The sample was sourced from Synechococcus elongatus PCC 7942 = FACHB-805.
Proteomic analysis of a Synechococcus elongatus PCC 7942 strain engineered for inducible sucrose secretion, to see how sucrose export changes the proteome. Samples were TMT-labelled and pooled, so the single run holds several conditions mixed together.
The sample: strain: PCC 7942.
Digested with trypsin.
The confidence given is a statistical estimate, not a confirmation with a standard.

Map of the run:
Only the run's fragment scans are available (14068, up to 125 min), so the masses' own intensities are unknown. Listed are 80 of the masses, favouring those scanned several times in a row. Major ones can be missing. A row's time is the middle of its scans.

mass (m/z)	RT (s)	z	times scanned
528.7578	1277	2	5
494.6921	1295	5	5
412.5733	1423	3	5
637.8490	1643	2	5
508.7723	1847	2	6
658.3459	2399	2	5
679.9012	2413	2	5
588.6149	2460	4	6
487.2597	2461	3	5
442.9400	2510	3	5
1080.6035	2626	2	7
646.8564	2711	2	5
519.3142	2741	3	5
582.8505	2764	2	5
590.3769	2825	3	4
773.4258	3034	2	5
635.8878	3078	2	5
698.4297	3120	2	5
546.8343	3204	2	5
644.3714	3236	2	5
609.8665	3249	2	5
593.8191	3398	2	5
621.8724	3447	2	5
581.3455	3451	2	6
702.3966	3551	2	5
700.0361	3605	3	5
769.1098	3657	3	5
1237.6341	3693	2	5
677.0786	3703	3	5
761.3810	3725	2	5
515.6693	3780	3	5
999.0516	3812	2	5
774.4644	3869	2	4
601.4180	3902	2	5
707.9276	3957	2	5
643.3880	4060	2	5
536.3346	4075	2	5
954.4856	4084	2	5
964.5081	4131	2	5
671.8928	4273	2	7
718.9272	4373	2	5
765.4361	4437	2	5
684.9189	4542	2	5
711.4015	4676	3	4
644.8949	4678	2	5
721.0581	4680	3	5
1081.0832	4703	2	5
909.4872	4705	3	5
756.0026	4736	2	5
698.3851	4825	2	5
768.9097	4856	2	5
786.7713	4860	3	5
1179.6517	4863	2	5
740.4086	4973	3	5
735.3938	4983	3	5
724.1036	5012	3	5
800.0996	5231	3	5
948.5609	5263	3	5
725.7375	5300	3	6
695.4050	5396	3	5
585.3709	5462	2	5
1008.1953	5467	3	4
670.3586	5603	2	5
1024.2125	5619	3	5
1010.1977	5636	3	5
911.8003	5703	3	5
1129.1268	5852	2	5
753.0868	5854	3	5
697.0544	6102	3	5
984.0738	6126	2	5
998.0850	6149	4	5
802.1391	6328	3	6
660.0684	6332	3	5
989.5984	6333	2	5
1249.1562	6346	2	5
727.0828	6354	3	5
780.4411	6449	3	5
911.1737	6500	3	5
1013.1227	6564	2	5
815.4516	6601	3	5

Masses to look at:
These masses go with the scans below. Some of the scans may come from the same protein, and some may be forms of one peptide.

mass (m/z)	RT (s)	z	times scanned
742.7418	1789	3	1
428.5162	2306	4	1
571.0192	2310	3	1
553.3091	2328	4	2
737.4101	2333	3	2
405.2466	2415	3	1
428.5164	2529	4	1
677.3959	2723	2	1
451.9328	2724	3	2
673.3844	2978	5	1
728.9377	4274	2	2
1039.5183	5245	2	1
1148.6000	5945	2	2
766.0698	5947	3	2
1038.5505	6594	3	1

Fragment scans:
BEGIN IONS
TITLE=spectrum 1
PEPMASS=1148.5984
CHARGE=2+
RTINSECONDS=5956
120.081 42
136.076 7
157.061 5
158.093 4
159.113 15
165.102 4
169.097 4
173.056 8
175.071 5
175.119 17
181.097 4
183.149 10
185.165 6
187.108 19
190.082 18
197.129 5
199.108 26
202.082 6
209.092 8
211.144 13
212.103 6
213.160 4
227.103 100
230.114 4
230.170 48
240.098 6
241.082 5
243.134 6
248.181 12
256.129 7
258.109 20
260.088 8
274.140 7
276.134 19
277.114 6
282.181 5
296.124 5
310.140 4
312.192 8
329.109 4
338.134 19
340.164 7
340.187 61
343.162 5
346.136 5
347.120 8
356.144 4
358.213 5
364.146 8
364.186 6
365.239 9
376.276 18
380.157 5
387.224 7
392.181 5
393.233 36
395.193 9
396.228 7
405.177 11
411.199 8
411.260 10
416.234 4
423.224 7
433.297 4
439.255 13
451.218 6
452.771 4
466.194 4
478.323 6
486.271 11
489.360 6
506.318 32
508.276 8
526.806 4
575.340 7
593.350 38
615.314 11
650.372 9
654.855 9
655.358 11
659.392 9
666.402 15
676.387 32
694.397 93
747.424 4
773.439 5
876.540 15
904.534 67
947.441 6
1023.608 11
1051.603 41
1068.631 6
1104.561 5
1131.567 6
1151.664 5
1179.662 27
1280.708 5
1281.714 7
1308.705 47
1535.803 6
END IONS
Peaks accounted for:
y2 +NG	190.08
y3 +S	277.11
y4 +S	364.15
b1 +[TMT6plex]-Y	393.23
b2 +L	506.32
b3 +S	593.35
b4 +T	694.40
b6 +PL	904.53
b7 +F	1051.60
b8 +Q	1179.66
b9 +E	1308.71
y2-NH3	173.06
y3-NH3	260.09
y4-H2O	346.14
y4-NH3	347.12
b3-H2O	575.34
b4-H2O	676.39
b5-H2O	773.44
a1	365.24
a2	478.32
a4	666.40
a6	876.54
a7	1023.61
a8	1151.66
a9	1280.71
internal-SS-H2O	157.06
internal-VS-CO	159.11
internal-VS-H2O	169.10
internal-SS	175.07
internal-TP-H2O	181.10
internal-PL-CO	183.15
internal-LV-CO	185.17
internal-VS	187.11
internal-TP	199.11
internal-SN	202.08
internal-EP-H2O	209.09
internal-PL	211.14
internal-LV	213.16
internal-EP	227.10
internal-QE-CO	230.11
internal-QE-H2O	240.10
internal-EL	243.13
internal-SVS-H2O	256.13
internal-QE	258.11
internal-SVS	274.14
internal-FQ	276.13
internal-TPL	312.19
internal-EPE-H2O	338.13
internal-PEL	340.19
internal-EPE	356.14
internal-PLF	358.21
internal-FQE	405.18
internal-PELV	439.26
internal-PLFQ	486.27
internal-PLFQE	615.31
imm F	120.08
imm Y	136.08
tag ion	230.17
a9 isotope	1281.71
Match: [TMT6plex]-YLSTPLFQEPELVSVSSNG [near certain, 99%]
Source protein: Cysteine synthase (Synpcc7942_1466, Q31N73)

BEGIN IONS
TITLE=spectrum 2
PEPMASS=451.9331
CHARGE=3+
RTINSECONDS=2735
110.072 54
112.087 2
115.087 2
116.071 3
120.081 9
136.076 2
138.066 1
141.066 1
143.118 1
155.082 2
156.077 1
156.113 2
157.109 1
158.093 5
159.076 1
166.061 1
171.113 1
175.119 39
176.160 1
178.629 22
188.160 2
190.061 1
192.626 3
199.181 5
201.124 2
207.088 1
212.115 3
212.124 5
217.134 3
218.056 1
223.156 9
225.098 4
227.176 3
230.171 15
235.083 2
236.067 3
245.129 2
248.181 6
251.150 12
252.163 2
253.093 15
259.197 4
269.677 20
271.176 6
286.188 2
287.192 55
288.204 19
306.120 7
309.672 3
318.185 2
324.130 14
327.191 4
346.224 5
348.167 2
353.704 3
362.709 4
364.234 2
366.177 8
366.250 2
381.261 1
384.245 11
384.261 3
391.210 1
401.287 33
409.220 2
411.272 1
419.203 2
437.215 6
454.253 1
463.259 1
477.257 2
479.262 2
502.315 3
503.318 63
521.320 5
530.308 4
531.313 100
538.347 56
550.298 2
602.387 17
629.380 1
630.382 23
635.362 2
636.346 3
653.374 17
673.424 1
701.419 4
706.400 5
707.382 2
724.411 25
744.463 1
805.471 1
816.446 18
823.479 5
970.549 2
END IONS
Peaks accounted for:
y1 +R	175.12
y2 +L	288.20
y3 +L	401.29
y4 +H	538.35
y4++	269.68
y5 +D	653.37
y5++	327.19
y6 +A	724.41
y6++	362.71
y7 +V	823.48
y8 +F	970.55
b1 +[TMT6plex]-G	287.19
b2 +P	384.25
b3 +F	531.31
b4 +V	630.38
b5 +A	701.42
b6 +D	816.45
b7++ +H	477.26
y1-H2O	157.11
y1-NH3	158.09
y2-NH3	271.18
y3-NH3	384.26
y4-NH3	521.32
y5-H2O	635.36
y5-NH3	636.35
y5-H2O++	318.19
y6-H2O	706.40
y6-NH3	707.38
y6-H2O++	353.70
y7-H2O	805.47
a1	259.20
a3	503.32
a4	602.39
a5	673.42
internal-VA-CO	143.12
internal-VA	171.11
internal-LL-CO	199.18
internal-PF-CO	217.13
internal-HL-CO	223.16
internal-DH-CO	225.10
internal-LL	227.18
internal-PF	245.13
internal-HL	251.15
internal-DH	253.09
internal-ADH	324.13
internal-HLL	364.23
internal-DHL	366.18
internal-ADHL	437.22
internal-DHLL	479.26
imm H	110.07
imm R-NH3	112.09
imm F	120.08
tag ion	230.17
Match: [TMT6plex]-GPFVADHLLR [near certain, 99%]
Source protein: Small ribosomal subunit protein uS19 (rpsS, Q31L11)

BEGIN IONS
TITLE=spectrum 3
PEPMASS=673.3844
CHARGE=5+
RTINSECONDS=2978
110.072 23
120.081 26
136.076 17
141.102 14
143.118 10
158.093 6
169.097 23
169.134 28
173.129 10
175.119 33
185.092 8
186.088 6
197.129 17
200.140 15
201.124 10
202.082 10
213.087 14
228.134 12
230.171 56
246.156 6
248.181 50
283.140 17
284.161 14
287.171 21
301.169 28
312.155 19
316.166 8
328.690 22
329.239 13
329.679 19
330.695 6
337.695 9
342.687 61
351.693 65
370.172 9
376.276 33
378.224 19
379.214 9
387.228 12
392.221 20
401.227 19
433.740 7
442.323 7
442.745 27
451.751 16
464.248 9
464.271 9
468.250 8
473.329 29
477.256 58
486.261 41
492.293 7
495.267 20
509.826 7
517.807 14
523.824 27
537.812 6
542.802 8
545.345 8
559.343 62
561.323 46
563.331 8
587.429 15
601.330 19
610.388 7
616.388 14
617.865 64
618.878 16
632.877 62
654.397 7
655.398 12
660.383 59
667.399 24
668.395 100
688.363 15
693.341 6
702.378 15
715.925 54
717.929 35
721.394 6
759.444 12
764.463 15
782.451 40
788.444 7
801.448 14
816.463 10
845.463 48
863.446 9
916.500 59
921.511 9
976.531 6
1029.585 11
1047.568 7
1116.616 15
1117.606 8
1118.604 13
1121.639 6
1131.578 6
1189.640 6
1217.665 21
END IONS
Peaks accounted for:
y1 +K[TMT6plex]	376.28
y3 +PH	610.39
y5 +PG	764.46
y8++ +GGR	517.81
y9 +S	1121.64
y9++	561.32
y10++ +L	617.87
y12++ +PV	715.93
y13++ +S	759.44
y14++ +N	816.46
b1 +[TMT6plex]-K[TMT6plex]	587.43
b5++	523.82
b6++ +A	559.34
b7++ +F	632.88
b8++ +A	668.40
b9++ +V	717.93
b10++ +E	782.45
internal-SGG	202.08
internal-PAN	283.14
internal-SPV	284.16
internal-PANS	370.17
imm H	110.07
imm F	120.08
tag ion	230.17
Match: [TMT6plex]-K[TMT6plex]PSFQAFAVEPANSPVLSGGRPGPHK[TMT6plex] [near certain, 98%]
Source protein: Cysteine synthase (Synpcc7942_1466, Q31N73)
Probably co-isolated: [TMT6plex]-FSHTVTSIAGQPAFVAR/3 at m/z 673.37, with y1 175.12, y2 246.16, b2 464.27, y4 492.29, y5 563.33, b3 601.33, y6 660.38, b4 702.38, y7 788.44, b5 801.45, y8 845.46, y9 916.50, y10 1029.59, y11 1116.62, y12 1217.67

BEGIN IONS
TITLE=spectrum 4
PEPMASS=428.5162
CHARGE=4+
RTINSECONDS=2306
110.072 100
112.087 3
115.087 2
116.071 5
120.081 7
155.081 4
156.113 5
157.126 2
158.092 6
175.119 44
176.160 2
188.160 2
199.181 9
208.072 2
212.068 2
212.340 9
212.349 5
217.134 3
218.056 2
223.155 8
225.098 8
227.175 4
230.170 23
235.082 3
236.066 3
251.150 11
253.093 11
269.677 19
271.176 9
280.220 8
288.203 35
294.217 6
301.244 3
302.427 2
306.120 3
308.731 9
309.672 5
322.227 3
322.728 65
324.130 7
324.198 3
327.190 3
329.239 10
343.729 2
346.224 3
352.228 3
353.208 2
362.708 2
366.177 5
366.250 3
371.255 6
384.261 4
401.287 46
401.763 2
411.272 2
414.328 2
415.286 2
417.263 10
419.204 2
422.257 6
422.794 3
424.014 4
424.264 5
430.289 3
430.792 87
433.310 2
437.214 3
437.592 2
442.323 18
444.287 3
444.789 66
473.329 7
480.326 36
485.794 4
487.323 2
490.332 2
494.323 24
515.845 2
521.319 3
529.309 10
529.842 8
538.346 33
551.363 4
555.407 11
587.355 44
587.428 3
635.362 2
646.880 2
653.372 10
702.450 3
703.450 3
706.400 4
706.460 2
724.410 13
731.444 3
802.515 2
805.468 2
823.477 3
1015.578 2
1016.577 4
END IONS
Compared with scan 2, the neutral mass is about 357.26 Da heavier. Recurring here: that scan's y3, y4, y4++, y5, y5++, y6, y6++ and y7.
Peaks accounted for:
y1 +R	175.12
y2 +L	288.20
y3 +L	401.29
y4 +H	538.35
y4++	269.68
y5 +D	653.37
y5++	327.19
y6 +A	724.41
y6++	362.71
y7 +V	823.48
b1 +[TMT6plex]-K[TMT6plex]	587.43
b1++	294.22
b2++ +G	322.73
b3++ +P	371.26
b4++ +F	444.79
b5++ +V	494.32
b6++ +A	529.84
b7++ +D	587.36
b8+++ +H	437.59
y1-NH3	158.09
y2-NH3	271.18
y3-NH3	384.26
y4-NH3	521.32
y5-H2O	635.36
y6-H2O	706.40
y7-H2O	805.47
b8-H2O++	646.88
precursor-H2O++++	424.01
precursor-NH3++++	424.26
internal-GP	155.08
internal-LL-CO	199.18
internal-HL-CO	223.16
internal-DH-CO	225.10
internal-LL	227.18
internal-HL	251.15
internal-DH	253.09
internal-ADH	324.13
internal-DHL	366.18
internal-ADHL	437.21
imm H	110.07
imm R-NH3	112.09
imm F	120.08
tag ion	230.17
Match: [TMT6plex]-K[TMT6plex]GPFVADHLLR [near certain, 99%]
Source protein: Small ribosomal subunit protein uS19 (rpsS, Q31L11)

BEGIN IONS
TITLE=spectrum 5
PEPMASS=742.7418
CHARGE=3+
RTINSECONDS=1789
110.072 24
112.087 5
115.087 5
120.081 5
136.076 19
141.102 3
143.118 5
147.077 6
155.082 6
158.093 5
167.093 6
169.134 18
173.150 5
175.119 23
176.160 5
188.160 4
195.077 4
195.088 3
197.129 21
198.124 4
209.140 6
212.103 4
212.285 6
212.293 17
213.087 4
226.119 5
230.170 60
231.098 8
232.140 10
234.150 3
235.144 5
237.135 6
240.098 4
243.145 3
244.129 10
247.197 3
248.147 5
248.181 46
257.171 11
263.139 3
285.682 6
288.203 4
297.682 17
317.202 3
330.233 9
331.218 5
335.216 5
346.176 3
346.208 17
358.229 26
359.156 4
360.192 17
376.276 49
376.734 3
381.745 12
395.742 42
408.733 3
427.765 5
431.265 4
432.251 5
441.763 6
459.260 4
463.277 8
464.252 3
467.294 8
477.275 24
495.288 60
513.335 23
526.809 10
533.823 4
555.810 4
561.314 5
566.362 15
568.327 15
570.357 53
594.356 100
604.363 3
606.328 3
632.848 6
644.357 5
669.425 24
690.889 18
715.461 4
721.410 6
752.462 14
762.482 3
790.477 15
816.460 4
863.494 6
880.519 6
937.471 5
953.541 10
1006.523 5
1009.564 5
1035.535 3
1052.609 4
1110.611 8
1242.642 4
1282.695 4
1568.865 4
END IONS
Peaks accounted for:
y1 +K[TMT6plex]	376.28
y2 +H	513.34
y2++	257.17
y3 +G	570.36
y3++	285.68
y4 +V	669.43
y4++	335.22
y5 +M[Oxidation]	816.46
y5++	408.73
b1 +[TMT6plex]-Q	358.23
b2 +H	495.29
b2++	248.15
b3 +V	594.36
b3++	297.68
b4++ +P	346.21
b5 +V	790.48
b5++	395.74
b6 +Y	953.54
b6++	477.28
b7 +V	1052.61
b7++	526.81
b9 +TE	1282.70
y5-CH4SO	752.46
y5-CH4SO++	376.73
y6-CH4SO	880.52
y6-NH3++	464.25
y7-CH4SO	1009.56
y8-CH4SO	1110.61
y12-CH4SO	1568.87
b8-H2O++	568.33
b9-H2O++	632.85
a1	330.23
a2	467.29
a3	566.36
a5	762.48
precursor-CH4SO+++	721.41
internal-GH-CO	167.09
internal-VP-CO	169.13
internal-GH	195.09
internal-VP	197.13
internal-HV-CO	209.14
internal-TE-H2O	213.09
internal-TE	231.10
internal-VY-CO	235.14
internal-HV	237.14
internal-VY	263.14
internal-TEQ	359.16
internal-PVY	360.19
internal-VPVY	459.26
imm H	110.07
imm Y	136.08
tag ion	230.17
Match: [TMT6plex]-QHVPVYVTEQM[Oxidation]VGHK[TMT6plex] [near certain, 99%]
Source protein: Small ribosomal subunit protein uS19 (rpsS, Q31L11)

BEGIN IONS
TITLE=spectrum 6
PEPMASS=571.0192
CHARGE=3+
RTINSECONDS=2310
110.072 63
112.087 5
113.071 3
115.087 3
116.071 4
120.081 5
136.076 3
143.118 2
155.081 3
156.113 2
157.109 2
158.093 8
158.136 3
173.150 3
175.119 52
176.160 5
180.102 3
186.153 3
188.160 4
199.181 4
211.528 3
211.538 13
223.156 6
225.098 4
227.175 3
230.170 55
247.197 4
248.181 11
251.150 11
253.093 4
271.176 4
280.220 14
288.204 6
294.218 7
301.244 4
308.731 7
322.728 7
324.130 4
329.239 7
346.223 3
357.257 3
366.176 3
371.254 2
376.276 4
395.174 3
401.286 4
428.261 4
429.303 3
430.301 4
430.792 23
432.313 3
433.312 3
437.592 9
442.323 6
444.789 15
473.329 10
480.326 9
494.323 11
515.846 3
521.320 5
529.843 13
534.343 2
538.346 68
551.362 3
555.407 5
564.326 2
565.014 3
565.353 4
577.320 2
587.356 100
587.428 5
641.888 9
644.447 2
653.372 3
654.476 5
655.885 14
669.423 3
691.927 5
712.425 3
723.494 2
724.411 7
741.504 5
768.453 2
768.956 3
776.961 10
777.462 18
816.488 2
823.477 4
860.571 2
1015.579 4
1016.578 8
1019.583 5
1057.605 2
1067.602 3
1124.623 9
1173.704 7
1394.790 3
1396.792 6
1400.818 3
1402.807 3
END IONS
The same neutral mass as scan 4, in a different charge state and at about the same time. Shared peaks include that scan's b7++, y1, y2, y3, y4, y5, y6 and y7.
Peaks accounted for:
y1 +R	175.12
y2 +L	288.20
y3 +L	401.29
y4 +H	538.35
y5 +D	653.37
y6 +A	724.41
y7 +V	823.48
y9 +PF	1067.60
y10 +G	1124.62
b1 +[TMT6plex]-K[TMT6plex]	587.43
b1++	294.22
b2 +G	644.45
b2++	322.73
b3 +P	741.50
b3++	371.25
b4++ +F	444.79
b5++ +V	494.32
b6++ +A	529.84
b7 +D	1173.70
b7++	587.36
b8++ +H	655.89
b9++ +L	712.43
y1-H2O	157.11
y1-NH3	158.09
y2-NH3	271.18
y4-NH3	521.32
b3-H2O	723.49
precursor-H2O+++	565.01
internal-GP	155.08
internal-LL-CO	199.18
internal-HL-CO	223.16
internal-DH-CO	225.10
internal-LL	227.18
internal-HL	251.15
internal-DH	253.09
internal-ADH	324.13
internal-DHL	366.18
imm H	110.07
imm R-NH3	112.09
imm F	120.08
tag ion	230.17
precursor-H2O+++ isotope	565.35
Match: [TMT6plex]-K[TMT6plex]GPFVADHLLR [near certain, 99%]
Source protein: Small ribosomal subunit protein uS19 (rpsS, Q31L11)

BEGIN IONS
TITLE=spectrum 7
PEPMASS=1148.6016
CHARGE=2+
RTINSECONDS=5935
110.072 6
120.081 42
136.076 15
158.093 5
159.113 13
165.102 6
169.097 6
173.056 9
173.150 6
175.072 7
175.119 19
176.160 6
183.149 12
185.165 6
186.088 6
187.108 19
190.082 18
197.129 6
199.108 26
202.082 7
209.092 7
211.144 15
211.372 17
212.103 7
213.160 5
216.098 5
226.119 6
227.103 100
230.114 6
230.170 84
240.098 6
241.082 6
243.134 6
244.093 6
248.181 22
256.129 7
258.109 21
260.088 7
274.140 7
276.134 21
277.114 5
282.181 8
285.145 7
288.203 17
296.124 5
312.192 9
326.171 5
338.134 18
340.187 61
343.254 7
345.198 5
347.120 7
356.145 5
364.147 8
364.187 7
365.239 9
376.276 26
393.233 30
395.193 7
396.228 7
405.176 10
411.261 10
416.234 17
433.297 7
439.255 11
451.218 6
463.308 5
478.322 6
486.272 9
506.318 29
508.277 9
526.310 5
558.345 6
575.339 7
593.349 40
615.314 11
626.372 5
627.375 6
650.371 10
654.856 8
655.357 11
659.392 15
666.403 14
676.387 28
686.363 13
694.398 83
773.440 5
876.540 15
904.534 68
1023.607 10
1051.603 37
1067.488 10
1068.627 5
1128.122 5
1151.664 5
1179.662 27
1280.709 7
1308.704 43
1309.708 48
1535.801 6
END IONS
Same precursor as scan 1 and at about the same time. Recurring here: scan 1's b4, b6, b7, b8, b9, y2, y3 and y4.
Peaks accounted for:
y2 +NG	190.08
y3 +S	277.11
y4 +S	364.15
b1 +[TMT6plex]-Y	393.23
b2 +L	506.32
b3 +S	593.35
b4 +T	694.40
b6 +PL	904.53
b7 +F	1051.60
b8 +Q	1179.66
b9 +E	1308.70
y2-NH3	173.06
y3-NH3	260.09
y4-NH3	347.12
b3-H2O	575.34
b4-H2O	676.39
b5-H2O	773.44
a1	365.24
a2	478.32
a4	666.40
a6	876.54
a7	1023.61
a8	1151.66
a9	1280.71
internal-SVS-H2O	256.13
internal-SVS	274.14
internal-TPL	312.19
internal-EPE-H2O	338.13
internal-PEL	340.19
internal-EPE	356.15
internal-FQE	405.18
internal-PELV	439.26
internal-PLFQ	486.27
internal-PLFQE	615.31
imm F	120.08
imm Y	136.08
tag ion	230.17
b9 isotope	1309.71
Match: [TMT6plex]-YLSTPLFQEPELVSVSSNG [near certain, 99%]
Source protein: Cysteine synthase (Synpcc7942_1466, Q31N73)

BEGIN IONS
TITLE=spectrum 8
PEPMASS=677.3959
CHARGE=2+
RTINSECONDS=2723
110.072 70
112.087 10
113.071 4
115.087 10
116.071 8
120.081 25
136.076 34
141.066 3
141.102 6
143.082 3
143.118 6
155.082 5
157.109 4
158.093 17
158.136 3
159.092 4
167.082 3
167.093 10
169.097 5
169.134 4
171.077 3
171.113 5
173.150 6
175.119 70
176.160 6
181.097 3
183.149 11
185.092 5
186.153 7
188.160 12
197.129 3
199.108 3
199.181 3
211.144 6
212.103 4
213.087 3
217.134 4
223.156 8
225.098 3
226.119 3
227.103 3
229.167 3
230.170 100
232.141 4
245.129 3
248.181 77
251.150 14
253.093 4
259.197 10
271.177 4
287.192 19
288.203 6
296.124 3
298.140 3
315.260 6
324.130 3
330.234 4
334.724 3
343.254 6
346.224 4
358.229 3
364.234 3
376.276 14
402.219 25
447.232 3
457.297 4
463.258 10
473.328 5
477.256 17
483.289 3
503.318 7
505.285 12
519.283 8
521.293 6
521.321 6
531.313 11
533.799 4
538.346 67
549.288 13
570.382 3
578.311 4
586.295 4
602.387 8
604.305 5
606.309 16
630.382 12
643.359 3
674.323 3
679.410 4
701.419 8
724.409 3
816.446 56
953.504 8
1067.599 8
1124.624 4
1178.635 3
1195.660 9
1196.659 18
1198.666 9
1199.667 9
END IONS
The same neutral mass as scan 2, in a different charge state and at about the same time. Recurring here: that scan's b4, b5, b6, b7++, y1, y2, y4 and y6.
Peaks accounted for:
y1 +R	175.12
y2 +L	288.20
y4 +HL	538.35
y6 +AD	724.41
y9 +PFV	1067.60
b1 +[TMT6plex]-G	287.19
b3 +PF	531.31
b4 +V	630.38
b5 +A	701.42
b6 +D	816.45
b7 +H	953.50
b7++	477.26
b8++ +L	533.80
y1-H2O	157.11
y1-NH3	158.09
y2-NH3	271.18
y4-NH3	521.32
a1	259.20
a3	503.32
a4	602.39
internal-ADH	324.13
internal-HLL	364.23
imm H	110.07
imm R-NH3	112.09
imm F	120.08
tag ion	230.17
Match: [TMT6plex]-GPFVADHLLR [near certain, 99%]
Source protein: Small ribosomal subunit protein uS19 (rpsS, Q31L11)

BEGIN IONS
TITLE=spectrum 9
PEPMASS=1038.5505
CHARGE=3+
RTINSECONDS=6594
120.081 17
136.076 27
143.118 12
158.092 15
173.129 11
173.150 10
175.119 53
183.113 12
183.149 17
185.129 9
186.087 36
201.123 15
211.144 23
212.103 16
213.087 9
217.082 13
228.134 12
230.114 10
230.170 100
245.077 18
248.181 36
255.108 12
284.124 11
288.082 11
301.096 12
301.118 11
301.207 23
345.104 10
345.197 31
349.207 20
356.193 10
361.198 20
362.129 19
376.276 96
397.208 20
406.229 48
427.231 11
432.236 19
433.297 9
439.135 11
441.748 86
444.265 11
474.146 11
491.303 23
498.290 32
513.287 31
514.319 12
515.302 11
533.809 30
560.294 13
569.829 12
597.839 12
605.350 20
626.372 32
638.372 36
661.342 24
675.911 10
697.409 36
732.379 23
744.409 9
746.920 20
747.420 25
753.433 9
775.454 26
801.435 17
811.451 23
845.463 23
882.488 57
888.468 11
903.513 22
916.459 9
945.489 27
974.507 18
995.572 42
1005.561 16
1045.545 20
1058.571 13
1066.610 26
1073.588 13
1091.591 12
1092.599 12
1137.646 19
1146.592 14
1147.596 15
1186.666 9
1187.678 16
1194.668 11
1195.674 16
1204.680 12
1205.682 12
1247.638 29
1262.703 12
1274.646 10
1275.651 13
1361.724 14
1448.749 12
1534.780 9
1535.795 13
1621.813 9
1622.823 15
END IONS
Peaks accounted for:
y1 +R	175.12
y2 +W	361.20
y3 +A	432.24
y4 +Q	560.29
y5 +T	661.34
y6 +A	732.38
y7 +L	845.46
y8 +E	974.51
y9 +A	1045.55
y10 +T	1146.59
y11 +T	1247.64
y14 +SSL	1534.78
y15 +S	1621.81
b1 +[TMT6plex]-A	301.21
b3 +PD	513.29
b4 +L	626.37
b5 +A	697.41
b6 +N	811.45
b7 +A	882.49
b8 +I	995.57
b9 +A	1066.61
b10 +A	1137.65
b11 +G	1194.67
y1-NH3	158.09
internal-AGLN	356.19
internal-PDLA	397.21
tag ion	230.17
y10 isotope	1147.60
b11 isotope	1195.67
y14 isotope	1535.80
y15 isotope	1622.82
Match: [TMT6plex]-APDLANAIAAGLNASSSLTTAELATQAWR [near certain, 99%]
Source protein: Lycopene beta cyclase (crtL, Q55276)

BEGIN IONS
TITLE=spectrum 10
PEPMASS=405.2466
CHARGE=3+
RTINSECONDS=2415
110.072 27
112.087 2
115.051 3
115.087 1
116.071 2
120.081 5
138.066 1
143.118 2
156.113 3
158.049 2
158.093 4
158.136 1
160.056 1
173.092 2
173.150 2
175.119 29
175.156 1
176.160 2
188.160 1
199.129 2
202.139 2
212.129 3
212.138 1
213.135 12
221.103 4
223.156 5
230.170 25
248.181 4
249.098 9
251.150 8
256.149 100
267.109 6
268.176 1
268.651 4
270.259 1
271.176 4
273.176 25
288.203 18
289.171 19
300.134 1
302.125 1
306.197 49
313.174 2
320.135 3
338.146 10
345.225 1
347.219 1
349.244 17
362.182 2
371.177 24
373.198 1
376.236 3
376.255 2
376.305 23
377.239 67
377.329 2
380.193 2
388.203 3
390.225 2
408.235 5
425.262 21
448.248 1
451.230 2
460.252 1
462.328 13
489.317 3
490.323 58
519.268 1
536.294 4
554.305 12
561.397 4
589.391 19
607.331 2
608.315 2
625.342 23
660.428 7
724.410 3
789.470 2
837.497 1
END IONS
Peaks accounted for:
y1 +R	175.12
y2 +L	288.20
y3 +H	425.26
y3++	213.14
y4 +E	554.31
y5 +A	625.34
y5++	313.17
y6 +V	724.41
y7 +L	837.50
b1 +[TMT6plex]-F	377.24
b2 +L	490.32
b3 +V	589.39
b4 +A	660.43
b5 +E	789.47
y1-NH3	158.09
y2-NH3	271.18
y3-NH3	408.24
y4-H2O	536.29
y4-H2O++	268.65
y5-H2O	607.33
y5-NH3	608.32
a1	349.24
a2	462.33
a3	561.40
internal-HL-CO	223.16
internal-EH-H2O	249.10
internal-HL	251.15
internal-EH	267.11
internal-AEH-H2O	320.14
internal-AEH	338.15
internal-EHL-H2O	362.18
internal-EHL	380.19
internal-AEHL	451.23
imm H	110.07
imm R-NH3	112.09
imm F	120.08
tag ion	230.17
Match: [TMT6plex]-FLVAEHLR [near certain, 99%]
Source protein: mannose-1-phosphate guanylyltransferase (Synpcc7942_1608, Q31MT1)

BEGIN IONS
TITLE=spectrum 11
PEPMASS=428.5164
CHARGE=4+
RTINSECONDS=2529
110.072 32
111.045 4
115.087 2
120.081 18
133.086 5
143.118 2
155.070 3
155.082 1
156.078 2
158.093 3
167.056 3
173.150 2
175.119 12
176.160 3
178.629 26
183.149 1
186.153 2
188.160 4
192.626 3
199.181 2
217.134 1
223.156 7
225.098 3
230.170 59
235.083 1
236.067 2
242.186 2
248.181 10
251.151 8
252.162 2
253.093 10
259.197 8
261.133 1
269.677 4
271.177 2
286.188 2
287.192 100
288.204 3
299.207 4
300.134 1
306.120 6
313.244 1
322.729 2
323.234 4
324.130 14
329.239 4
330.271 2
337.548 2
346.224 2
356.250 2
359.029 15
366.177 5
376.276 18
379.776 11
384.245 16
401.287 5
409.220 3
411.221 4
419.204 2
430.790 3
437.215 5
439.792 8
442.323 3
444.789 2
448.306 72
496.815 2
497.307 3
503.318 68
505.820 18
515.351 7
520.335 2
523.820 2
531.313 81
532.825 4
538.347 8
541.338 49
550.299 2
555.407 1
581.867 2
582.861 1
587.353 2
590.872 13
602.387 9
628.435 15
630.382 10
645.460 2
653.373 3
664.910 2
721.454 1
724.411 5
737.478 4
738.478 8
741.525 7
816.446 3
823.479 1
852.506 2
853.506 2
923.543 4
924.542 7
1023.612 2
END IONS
Against scan 2, this peptide measures about 357.26 Da heavier. Recurring here: that scan's b1, b2, b3, b4 and b6. Shifted by that mass, divided by the ion's charge: that scan's y2 to 645.46 (y3 here), y4++ to 448.31 (y5++ here), y5++ to 505.82 (y6++ here), y6++ to 541.34 (y7++ here).
Peaks accounted for:
y1 +K[TMT6plex]	376.28
y3 +LR	645.46
y3++	323.23
y4++ +L	379.78
y5++ +H	448.31
y5+++	299.21
y6++ +D	505.82
y6+++	337.55
y7++ +A	541.34
y8++ +V	590.87
b1 +[TMT6plex]-G	287.19
b2 +P	384.25
b3 +F	531.31
b4 +V	630.38
b6 +AD	816.45
y2-NH3	515.35
y3-NH3	628.44
y4-NH3	741.53
y5-NH3++	439.79
y6-H2O++	496.82
y6-NH3++	497.31
y7-NH3++	532.83
y8-H2O++	581.87
a1	259.20
a2	356.25
a3	503.32
a4	602.39
internal-HL-CO	223.16
internal-DH-CO	225.10
internal-HL	251.15
internal-DH	253.09
internal-ADH	324.13
internal-DHL	366.18
internal-ADHL	437.22
internal-HLLR	520.34
imm H	110.07
imm F	120.08
tag ion	230.17
Match: [TMT6plex]-GPFVADHLLRK[TMT6plex] [near certain, 99%]
Source protein: Small ribosomal subunit protein uS19 (rpsS, Q31L11)

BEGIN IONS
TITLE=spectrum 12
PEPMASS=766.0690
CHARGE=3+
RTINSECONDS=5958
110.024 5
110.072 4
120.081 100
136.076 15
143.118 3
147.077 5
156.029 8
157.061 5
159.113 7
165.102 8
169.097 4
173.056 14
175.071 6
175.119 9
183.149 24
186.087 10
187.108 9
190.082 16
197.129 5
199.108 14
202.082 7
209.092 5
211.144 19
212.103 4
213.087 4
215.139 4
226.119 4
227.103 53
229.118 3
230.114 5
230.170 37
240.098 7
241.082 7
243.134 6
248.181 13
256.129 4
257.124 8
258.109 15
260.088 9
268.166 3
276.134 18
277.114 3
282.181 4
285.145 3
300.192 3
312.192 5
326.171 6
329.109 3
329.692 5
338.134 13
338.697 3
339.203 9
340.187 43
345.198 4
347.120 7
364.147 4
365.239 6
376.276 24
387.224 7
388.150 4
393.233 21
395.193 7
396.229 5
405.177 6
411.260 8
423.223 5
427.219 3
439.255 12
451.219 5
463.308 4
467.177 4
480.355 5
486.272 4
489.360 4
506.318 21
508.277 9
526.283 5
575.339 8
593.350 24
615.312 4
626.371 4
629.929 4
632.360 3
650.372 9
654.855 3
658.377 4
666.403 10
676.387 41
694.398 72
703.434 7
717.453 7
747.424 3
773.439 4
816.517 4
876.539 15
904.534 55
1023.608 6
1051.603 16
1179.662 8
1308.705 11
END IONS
Same neutral mass as scan 1, at another charge and at about the same time. Shared peaks include scan 1's b4, b6, b7, b8, b9, y2, y3 and y4.
Peaks accounted for:
y2 +NG	190.08
y3 +S	277.11
y4 +S	364.15
b1 +[TMT6plex]-Y	393.23
b2 +L	506.32
b3 +S	593.35
b4 +T	694.40
b6 +PL	904.53
b7 +F	1051.60
b8 +Q	1179.66
b9 +E	1308.71
y2-NH3	173.06
y3-NH3	260.09
y4-NH3	347.12
b3-H2O	575.34
b4-H2O	676.39
b5-H2O	773.44
a1	365.24
a4	666.40
a6	876.54
a7	1023.61
internal-SS-CO	147.08
internal-SS-H2O	157.06
internal-VS-CO	159.11
internal-VS-H2O	169.10
internal-SS	175.07
internal-PL-CO	183.15
internal-VS	187.11
internal-TP	199.11
internal-SN	202.08
internal-EP-H2O	209.09
internal-PL	211.14
internal-EL-CO	215.14
internal-EP	227.10
internal-QE-CO	230.11
internal-QE-H2O	240.10
internal-EL	243.13
internal-QE	258.11
internal-FQ	276.13
internal-LVS-H2O	282.18
internal-LVS	300.19
internal-TPL	312.19
internal-PEL	340.19
internal-FQE	405.18
internal-PELV	439.26
internal-PLFQ	486.27
internal-PELVS	526.28
internal-PLFQE	615.31
imm F	120.08
imm Y	136.08
tag ion	230.17
Match: [TMT6plex]-YLSTPLFQEPELVSVSSNG [near certain, 99%]
Source protein: Cysteine synthase (Synpcc7942_1466, Q31N73)

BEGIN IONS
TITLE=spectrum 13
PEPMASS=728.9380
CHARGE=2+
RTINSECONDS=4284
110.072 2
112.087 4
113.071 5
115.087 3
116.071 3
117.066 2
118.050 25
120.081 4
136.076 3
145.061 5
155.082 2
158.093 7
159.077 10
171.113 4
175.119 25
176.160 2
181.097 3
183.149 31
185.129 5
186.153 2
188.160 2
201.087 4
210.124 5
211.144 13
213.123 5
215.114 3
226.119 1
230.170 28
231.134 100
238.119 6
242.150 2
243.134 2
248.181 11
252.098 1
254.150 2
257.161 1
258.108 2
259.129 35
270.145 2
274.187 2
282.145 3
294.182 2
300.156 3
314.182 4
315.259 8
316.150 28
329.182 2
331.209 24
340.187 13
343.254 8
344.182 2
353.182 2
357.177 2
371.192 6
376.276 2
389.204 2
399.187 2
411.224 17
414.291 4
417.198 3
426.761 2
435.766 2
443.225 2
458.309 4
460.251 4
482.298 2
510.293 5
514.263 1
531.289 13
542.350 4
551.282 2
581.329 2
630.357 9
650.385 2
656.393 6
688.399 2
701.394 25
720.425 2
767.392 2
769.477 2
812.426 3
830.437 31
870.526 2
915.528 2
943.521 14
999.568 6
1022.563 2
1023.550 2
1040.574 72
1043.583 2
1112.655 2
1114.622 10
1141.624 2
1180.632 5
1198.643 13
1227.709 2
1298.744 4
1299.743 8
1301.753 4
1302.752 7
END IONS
Peaks accounted for:
y1 +R	175.12
y4 +LIG	458.31
y5++ +E	294.18
y6 +T	688.40
y8 +NI	915.53
y9 +Q	1043.58
y10 +A	1114.62
b1 +[TMT6plex]-I	343.25
b2 +A	414.29
b3 +Q	542.35
b4 +N	656.39
b5 +I	769.48
b6 +T	870.53
b7 +E	999.57
b8 +L	1112.66
y1-NH3	158.09
y2-NH3	215.11
a1	315.26
precursor-NH3++	720.43
imm R-NH3	112.09
tag ion	230.17
Match: [TMT6plex]-IAQNITELIGR [very likely, 90%]
Source protein: Cysteine synthase (Synpcc7942_1466, Q31N73)

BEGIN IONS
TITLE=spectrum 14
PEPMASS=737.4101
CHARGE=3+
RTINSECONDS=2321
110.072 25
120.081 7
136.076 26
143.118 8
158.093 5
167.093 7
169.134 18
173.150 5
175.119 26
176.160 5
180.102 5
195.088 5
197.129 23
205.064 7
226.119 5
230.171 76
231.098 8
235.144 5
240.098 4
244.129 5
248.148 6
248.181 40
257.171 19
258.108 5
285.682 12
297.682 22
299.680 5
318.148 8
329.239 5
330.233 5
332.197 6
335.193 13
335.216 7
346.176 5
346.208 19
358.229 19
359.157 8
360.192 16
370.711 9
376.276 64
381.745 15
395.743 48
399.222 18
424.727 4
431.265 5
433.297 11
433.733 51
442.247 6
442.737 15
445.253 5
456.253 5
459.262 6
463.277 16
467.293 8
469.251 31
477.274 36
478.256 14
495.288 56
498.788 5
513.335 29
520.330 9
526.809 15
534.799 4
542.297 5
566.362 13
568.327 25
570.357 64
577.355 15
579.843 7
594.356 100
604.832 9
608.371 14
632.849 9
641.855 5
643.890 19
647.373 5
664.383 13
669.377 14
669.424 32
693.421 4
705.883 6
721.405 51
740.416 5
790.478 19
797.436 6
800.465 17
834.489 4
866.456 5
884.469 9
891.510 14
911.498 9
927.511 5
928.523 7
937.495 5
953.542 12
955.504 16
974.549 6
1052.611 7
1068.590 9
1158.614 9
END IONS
Compared with scan 5, the neutral mass is about 16.00 Da lighter. Shared peaks include that scan's b7++, y1, y2, y2++, y3, y3++, y4 and y4++. Moved by the same mass: scan 5's y5 to 800.47.
Peaks accounted for:
y1 +K[TMT6plex]	376.28
y2 +H	513.34
y2++	257.17
y3 +G	570.36
y3++	285.68
y4 +V	669.42
y4++	335.22
y5 +M	800.47
y6 +Q	928.52
y8 +TE	1158.61
b1 +[TMT6plex]-Q	358.23
b2 +H	495.29
b2++	248.15
b3 +V	594.36
b3++	297.68
b4++ +P	346.21
b5 +V	790.48
b5++	395.74
b6 +Y	953.54
b6++	477.27
b7 +V	1052.61
b7++	526.81
b9++ +TE	641.86
b10++ +Q	705.88
y6-NH3	911.50
y6-NH3++	456.25
b2-NH3	478.26
b8-H2O++	568.33
b9-H2O++	632.85
a1	330.23
a2	467.29
a3	566.36
internal-GH-CO	167.09
internal-VP-CO	169.13
internal-GH	195.09
internal-VP	197.13
internal-TE	231.10
internal-EQ-H2O	240.10
internal-EQ	258.11
internal-TEQ	359.16
internal-PVY	360.19
internal-VPVY	459.26
imm H	110.07
imm Y	136.08
tag ion	230.17
Match: [TMT6plex]-QHVPVYVTEQMVGHK[TMT6plex] [near certain, 99%]
Source protein: Small ribosomal subunit protein uS19 (rpsS, Q31L11)

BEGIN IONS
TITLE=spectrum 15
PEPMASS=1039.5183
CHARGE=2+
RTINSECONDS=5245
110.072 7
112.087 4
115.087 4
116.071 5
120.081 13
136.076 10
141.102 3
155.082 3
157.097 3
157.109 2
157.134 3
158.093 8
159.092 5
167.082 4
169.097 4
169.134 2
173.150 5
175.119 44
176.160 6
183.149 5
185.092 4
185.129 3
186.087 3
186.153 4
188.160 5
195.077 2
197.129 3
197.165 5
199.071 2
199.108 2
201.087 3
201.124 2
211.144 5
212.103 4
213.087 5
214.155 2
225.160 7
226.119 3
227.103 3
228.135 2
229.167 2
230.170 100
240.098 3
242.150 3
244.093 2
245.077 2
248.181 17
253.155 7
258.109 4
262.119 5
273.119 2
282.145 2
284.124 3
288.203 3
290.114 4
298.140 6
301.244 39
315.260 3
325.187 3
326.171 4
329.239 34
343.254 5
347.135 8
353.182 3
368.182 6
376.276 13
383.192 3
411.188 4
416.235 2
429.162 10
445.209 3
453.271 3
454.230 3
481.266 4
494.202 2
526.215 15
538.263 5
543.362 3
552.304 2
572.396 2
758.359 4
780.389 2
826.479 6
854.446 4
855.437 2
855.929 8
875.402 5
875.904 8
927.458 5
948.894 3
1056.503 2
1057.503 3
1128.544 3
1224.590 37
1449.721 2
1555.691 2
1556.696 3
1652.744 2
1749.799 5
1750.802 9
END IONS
Peaks accounted for:
y1 +R	175.12
y4 +TFD	538.26
y6 +LE	780.39
y7 +F	927.46
y8 +E	1056.50
y10 +PA	1224.59
y13 +SED	1555.69
y14 +P	1652.74
y15 +P	1749.80
y15++	875.40
b1 +[TMT6plex]-V	329.24
b6	854.45
y1-H2O	157.11
y1-NH3	158.09
y2-NH3	273.12
a1	301.24
internal-PPS	282.15
internal-DPA	284.12
internal-PAE	298.14
internal-PPSE	411.19
internal-PSED	429.16
internal-PAEF	445.21
internal-PPSED	526.22
imm R-NH3	112.09
imm F	120.08
tag ion	230.17
y15++ isotope	875.90
y8 isotope	1057.50
y13 isotope	1556.70
y15 isotope	1750.80
Match: [TMT6plex]-VPPSEDPAEFLETFDR [near certain, 99%]
Source protein: NADP-dependent oxidoreductase domain-containing protein (Synpcc7942_1747, Q31ME2)

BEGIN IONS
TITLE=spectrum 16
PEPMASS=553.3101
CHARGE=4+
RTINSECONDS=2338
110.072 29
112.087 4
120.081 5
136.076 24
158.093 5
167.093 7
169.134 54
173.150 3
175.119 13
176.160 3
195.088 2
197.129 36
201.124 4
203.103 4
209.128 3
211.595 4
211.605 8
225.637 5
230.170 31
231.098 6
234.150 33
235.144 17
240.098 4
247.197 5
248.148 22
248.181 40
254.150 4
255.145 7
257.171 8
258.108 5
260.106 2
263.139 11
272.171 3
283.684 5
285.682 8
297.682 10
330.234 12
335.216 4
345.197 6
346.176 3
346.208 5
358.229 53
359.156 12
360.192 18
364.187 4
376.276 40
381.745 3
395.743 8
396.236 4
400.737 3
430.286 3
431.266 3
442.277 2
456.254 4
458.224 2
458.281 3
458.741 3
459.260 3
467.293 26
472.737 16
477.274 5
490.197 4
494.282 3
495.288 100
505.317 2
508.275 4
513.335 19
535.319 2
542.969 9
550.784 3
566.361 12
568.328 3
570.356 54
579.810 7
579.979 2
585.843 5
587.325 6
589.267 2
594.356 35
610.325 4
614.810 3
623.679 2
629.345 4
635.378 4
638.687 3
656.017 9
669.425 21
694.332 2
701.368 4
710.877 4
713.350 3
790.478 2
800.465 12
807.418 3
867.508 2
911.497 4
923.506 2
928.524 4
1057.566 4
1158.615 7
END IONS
Same neutral mass as scan 14, in a different charge state and at about the same time. Recurring here: that scan's y2++, y3, y3++, y4, y4++, y5, y6 and y8.
Peaks accounted for:
y1 +K[TMT6plex]	376.28
y2 +H	513.34
y2++	257.17
y3 +G	570.36
y3++	285.68
y4 +V	669.43
y4++	335.22
y5 +M	800.47
y5++	400.74
y6 +Q	928.52
y7 +E	1057.57
y8 +T	1158.62
y8++	579.81
y9++ +V	629.35
y10++ +Y	710.88
b1 +[TMT6plex]-Q	358.23
b2 +H	495.29
b2++	248.15
b3 +V	594.36
b3++	297.68
b4++ +P	346.21
b5 +V	790.48
b5++	395.74
b6++ +Y	477.27
y6-NH3	911.50
y6-NH3++	456.25
b8-H2O++	568.33
a1	330.23
a2	467.29
a3	566.36
internal-GH-CO	167.09
internal-VP-CO	169.13
internal-GH	195.09
internal-VP	197.13
internal-VT	201.12
internal-TE-CO	203.10
internal-TE	231.10
internal-VY-CO	235.14
internal-EQ-H2O	240.10
internal-EQ	258.11
internal-QM	260.11
internal-VY	263.14
internal-YVT-H2O	346.18
internal-TEQ	359.16
internal-PVY	360.19
internal-YVT	364.19
internal-VTEQ	458.22
internal-VPVY	459.26
internal-TEQM	490.20
imm H	110.07
imm Y	136.08
tag ion	230.17
Match: [TMT6plex]-QHVPVYVTEQMVGHK[TMT6plex] [near certain, 99%]
Source protein: Small ribosomal subunit protein uS19 (rpsS, Q31L11)

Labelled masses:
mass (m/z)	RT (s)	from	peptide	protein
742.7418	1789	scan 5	[TMT6plex]-QHVPVYVTEQM[Oxidation]VGHK[TMT6plex]	rpsS
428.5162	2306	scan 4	[TMT6plex]-K[TMT6plex]GPFVADHLLR	rpsS
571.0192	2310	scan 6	[TMT6plex]-K[TMT6plex]GPFVADHLLR	rpsS
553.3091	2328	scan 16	[TMT6plex]-QHVPVYVTEQMVGHK[TMT6plex]	rpsS
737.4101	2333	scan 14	[TMT6plex]-QHVPVYVTEQMVGHK[TMT6plex]	rpsS
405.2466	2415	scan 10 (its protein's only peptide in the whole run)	[TMT6plex]-FLVAEHLR	mannose-1-phosphate guanylyltransferase (Q31MT1) (rests on one peptide)
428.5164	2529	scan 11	[TMT6plex]-GPFVADHLLRK[TMT6plex]	rpsS
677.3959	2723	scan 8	[TMT6plex]-GPFVADHLLR	rpsS
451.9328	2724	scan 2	[TMT6plex]-GPFVADHLLR	rpsS
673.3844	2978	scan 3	[TMT6plex]-K[TMT6plex]PSFQAFAVEPANSPVLSGGRPGPHK[TMT6plex]	Cysteine synthase (Q31N73)
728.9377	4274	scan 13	[TMT6plex]-IAQNITELIGR	Cysteine synthase (Q31N73)
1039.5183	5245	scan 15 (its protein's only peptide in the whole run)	[TMT6plex]-VPPSEDPAEFLETFDR	NADP-dependent oxidoreductase domain-containing protein (Q31ME2) (rests on one peptide)
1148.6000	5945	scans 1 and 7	[TMT6plex]-YLSTPLFQEPELVSVSSNG	Cysteine synthase (Q31N73)
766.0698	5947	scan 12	[TMT6plex]-YLSTPLFQEPELVSVSSNG	Cysteine synthase (Q31N73)
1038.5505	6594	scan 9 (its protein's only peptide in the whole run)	[TMT6plex]-APDLANAIAAGLNASSSLTTAELATQAWR	crtL (rests on one peptide)

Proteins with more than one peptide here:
- Scans 1, 3, 7, 12 and 13: 3 peptides of Cysteine synthase (Synpcc7942_1466, Q31N73). These scans cover residues 17-27, 211-236 and 316-334 of its 334 residues.
- Scans 2, 4, 5, 6, 8, 11, 14 and 16: 4 peptides of Small ribosomal subunit protein uS19 (rpsS, Q31L11). These scans cover residues 7-18 and 56-70 of its 91 residues.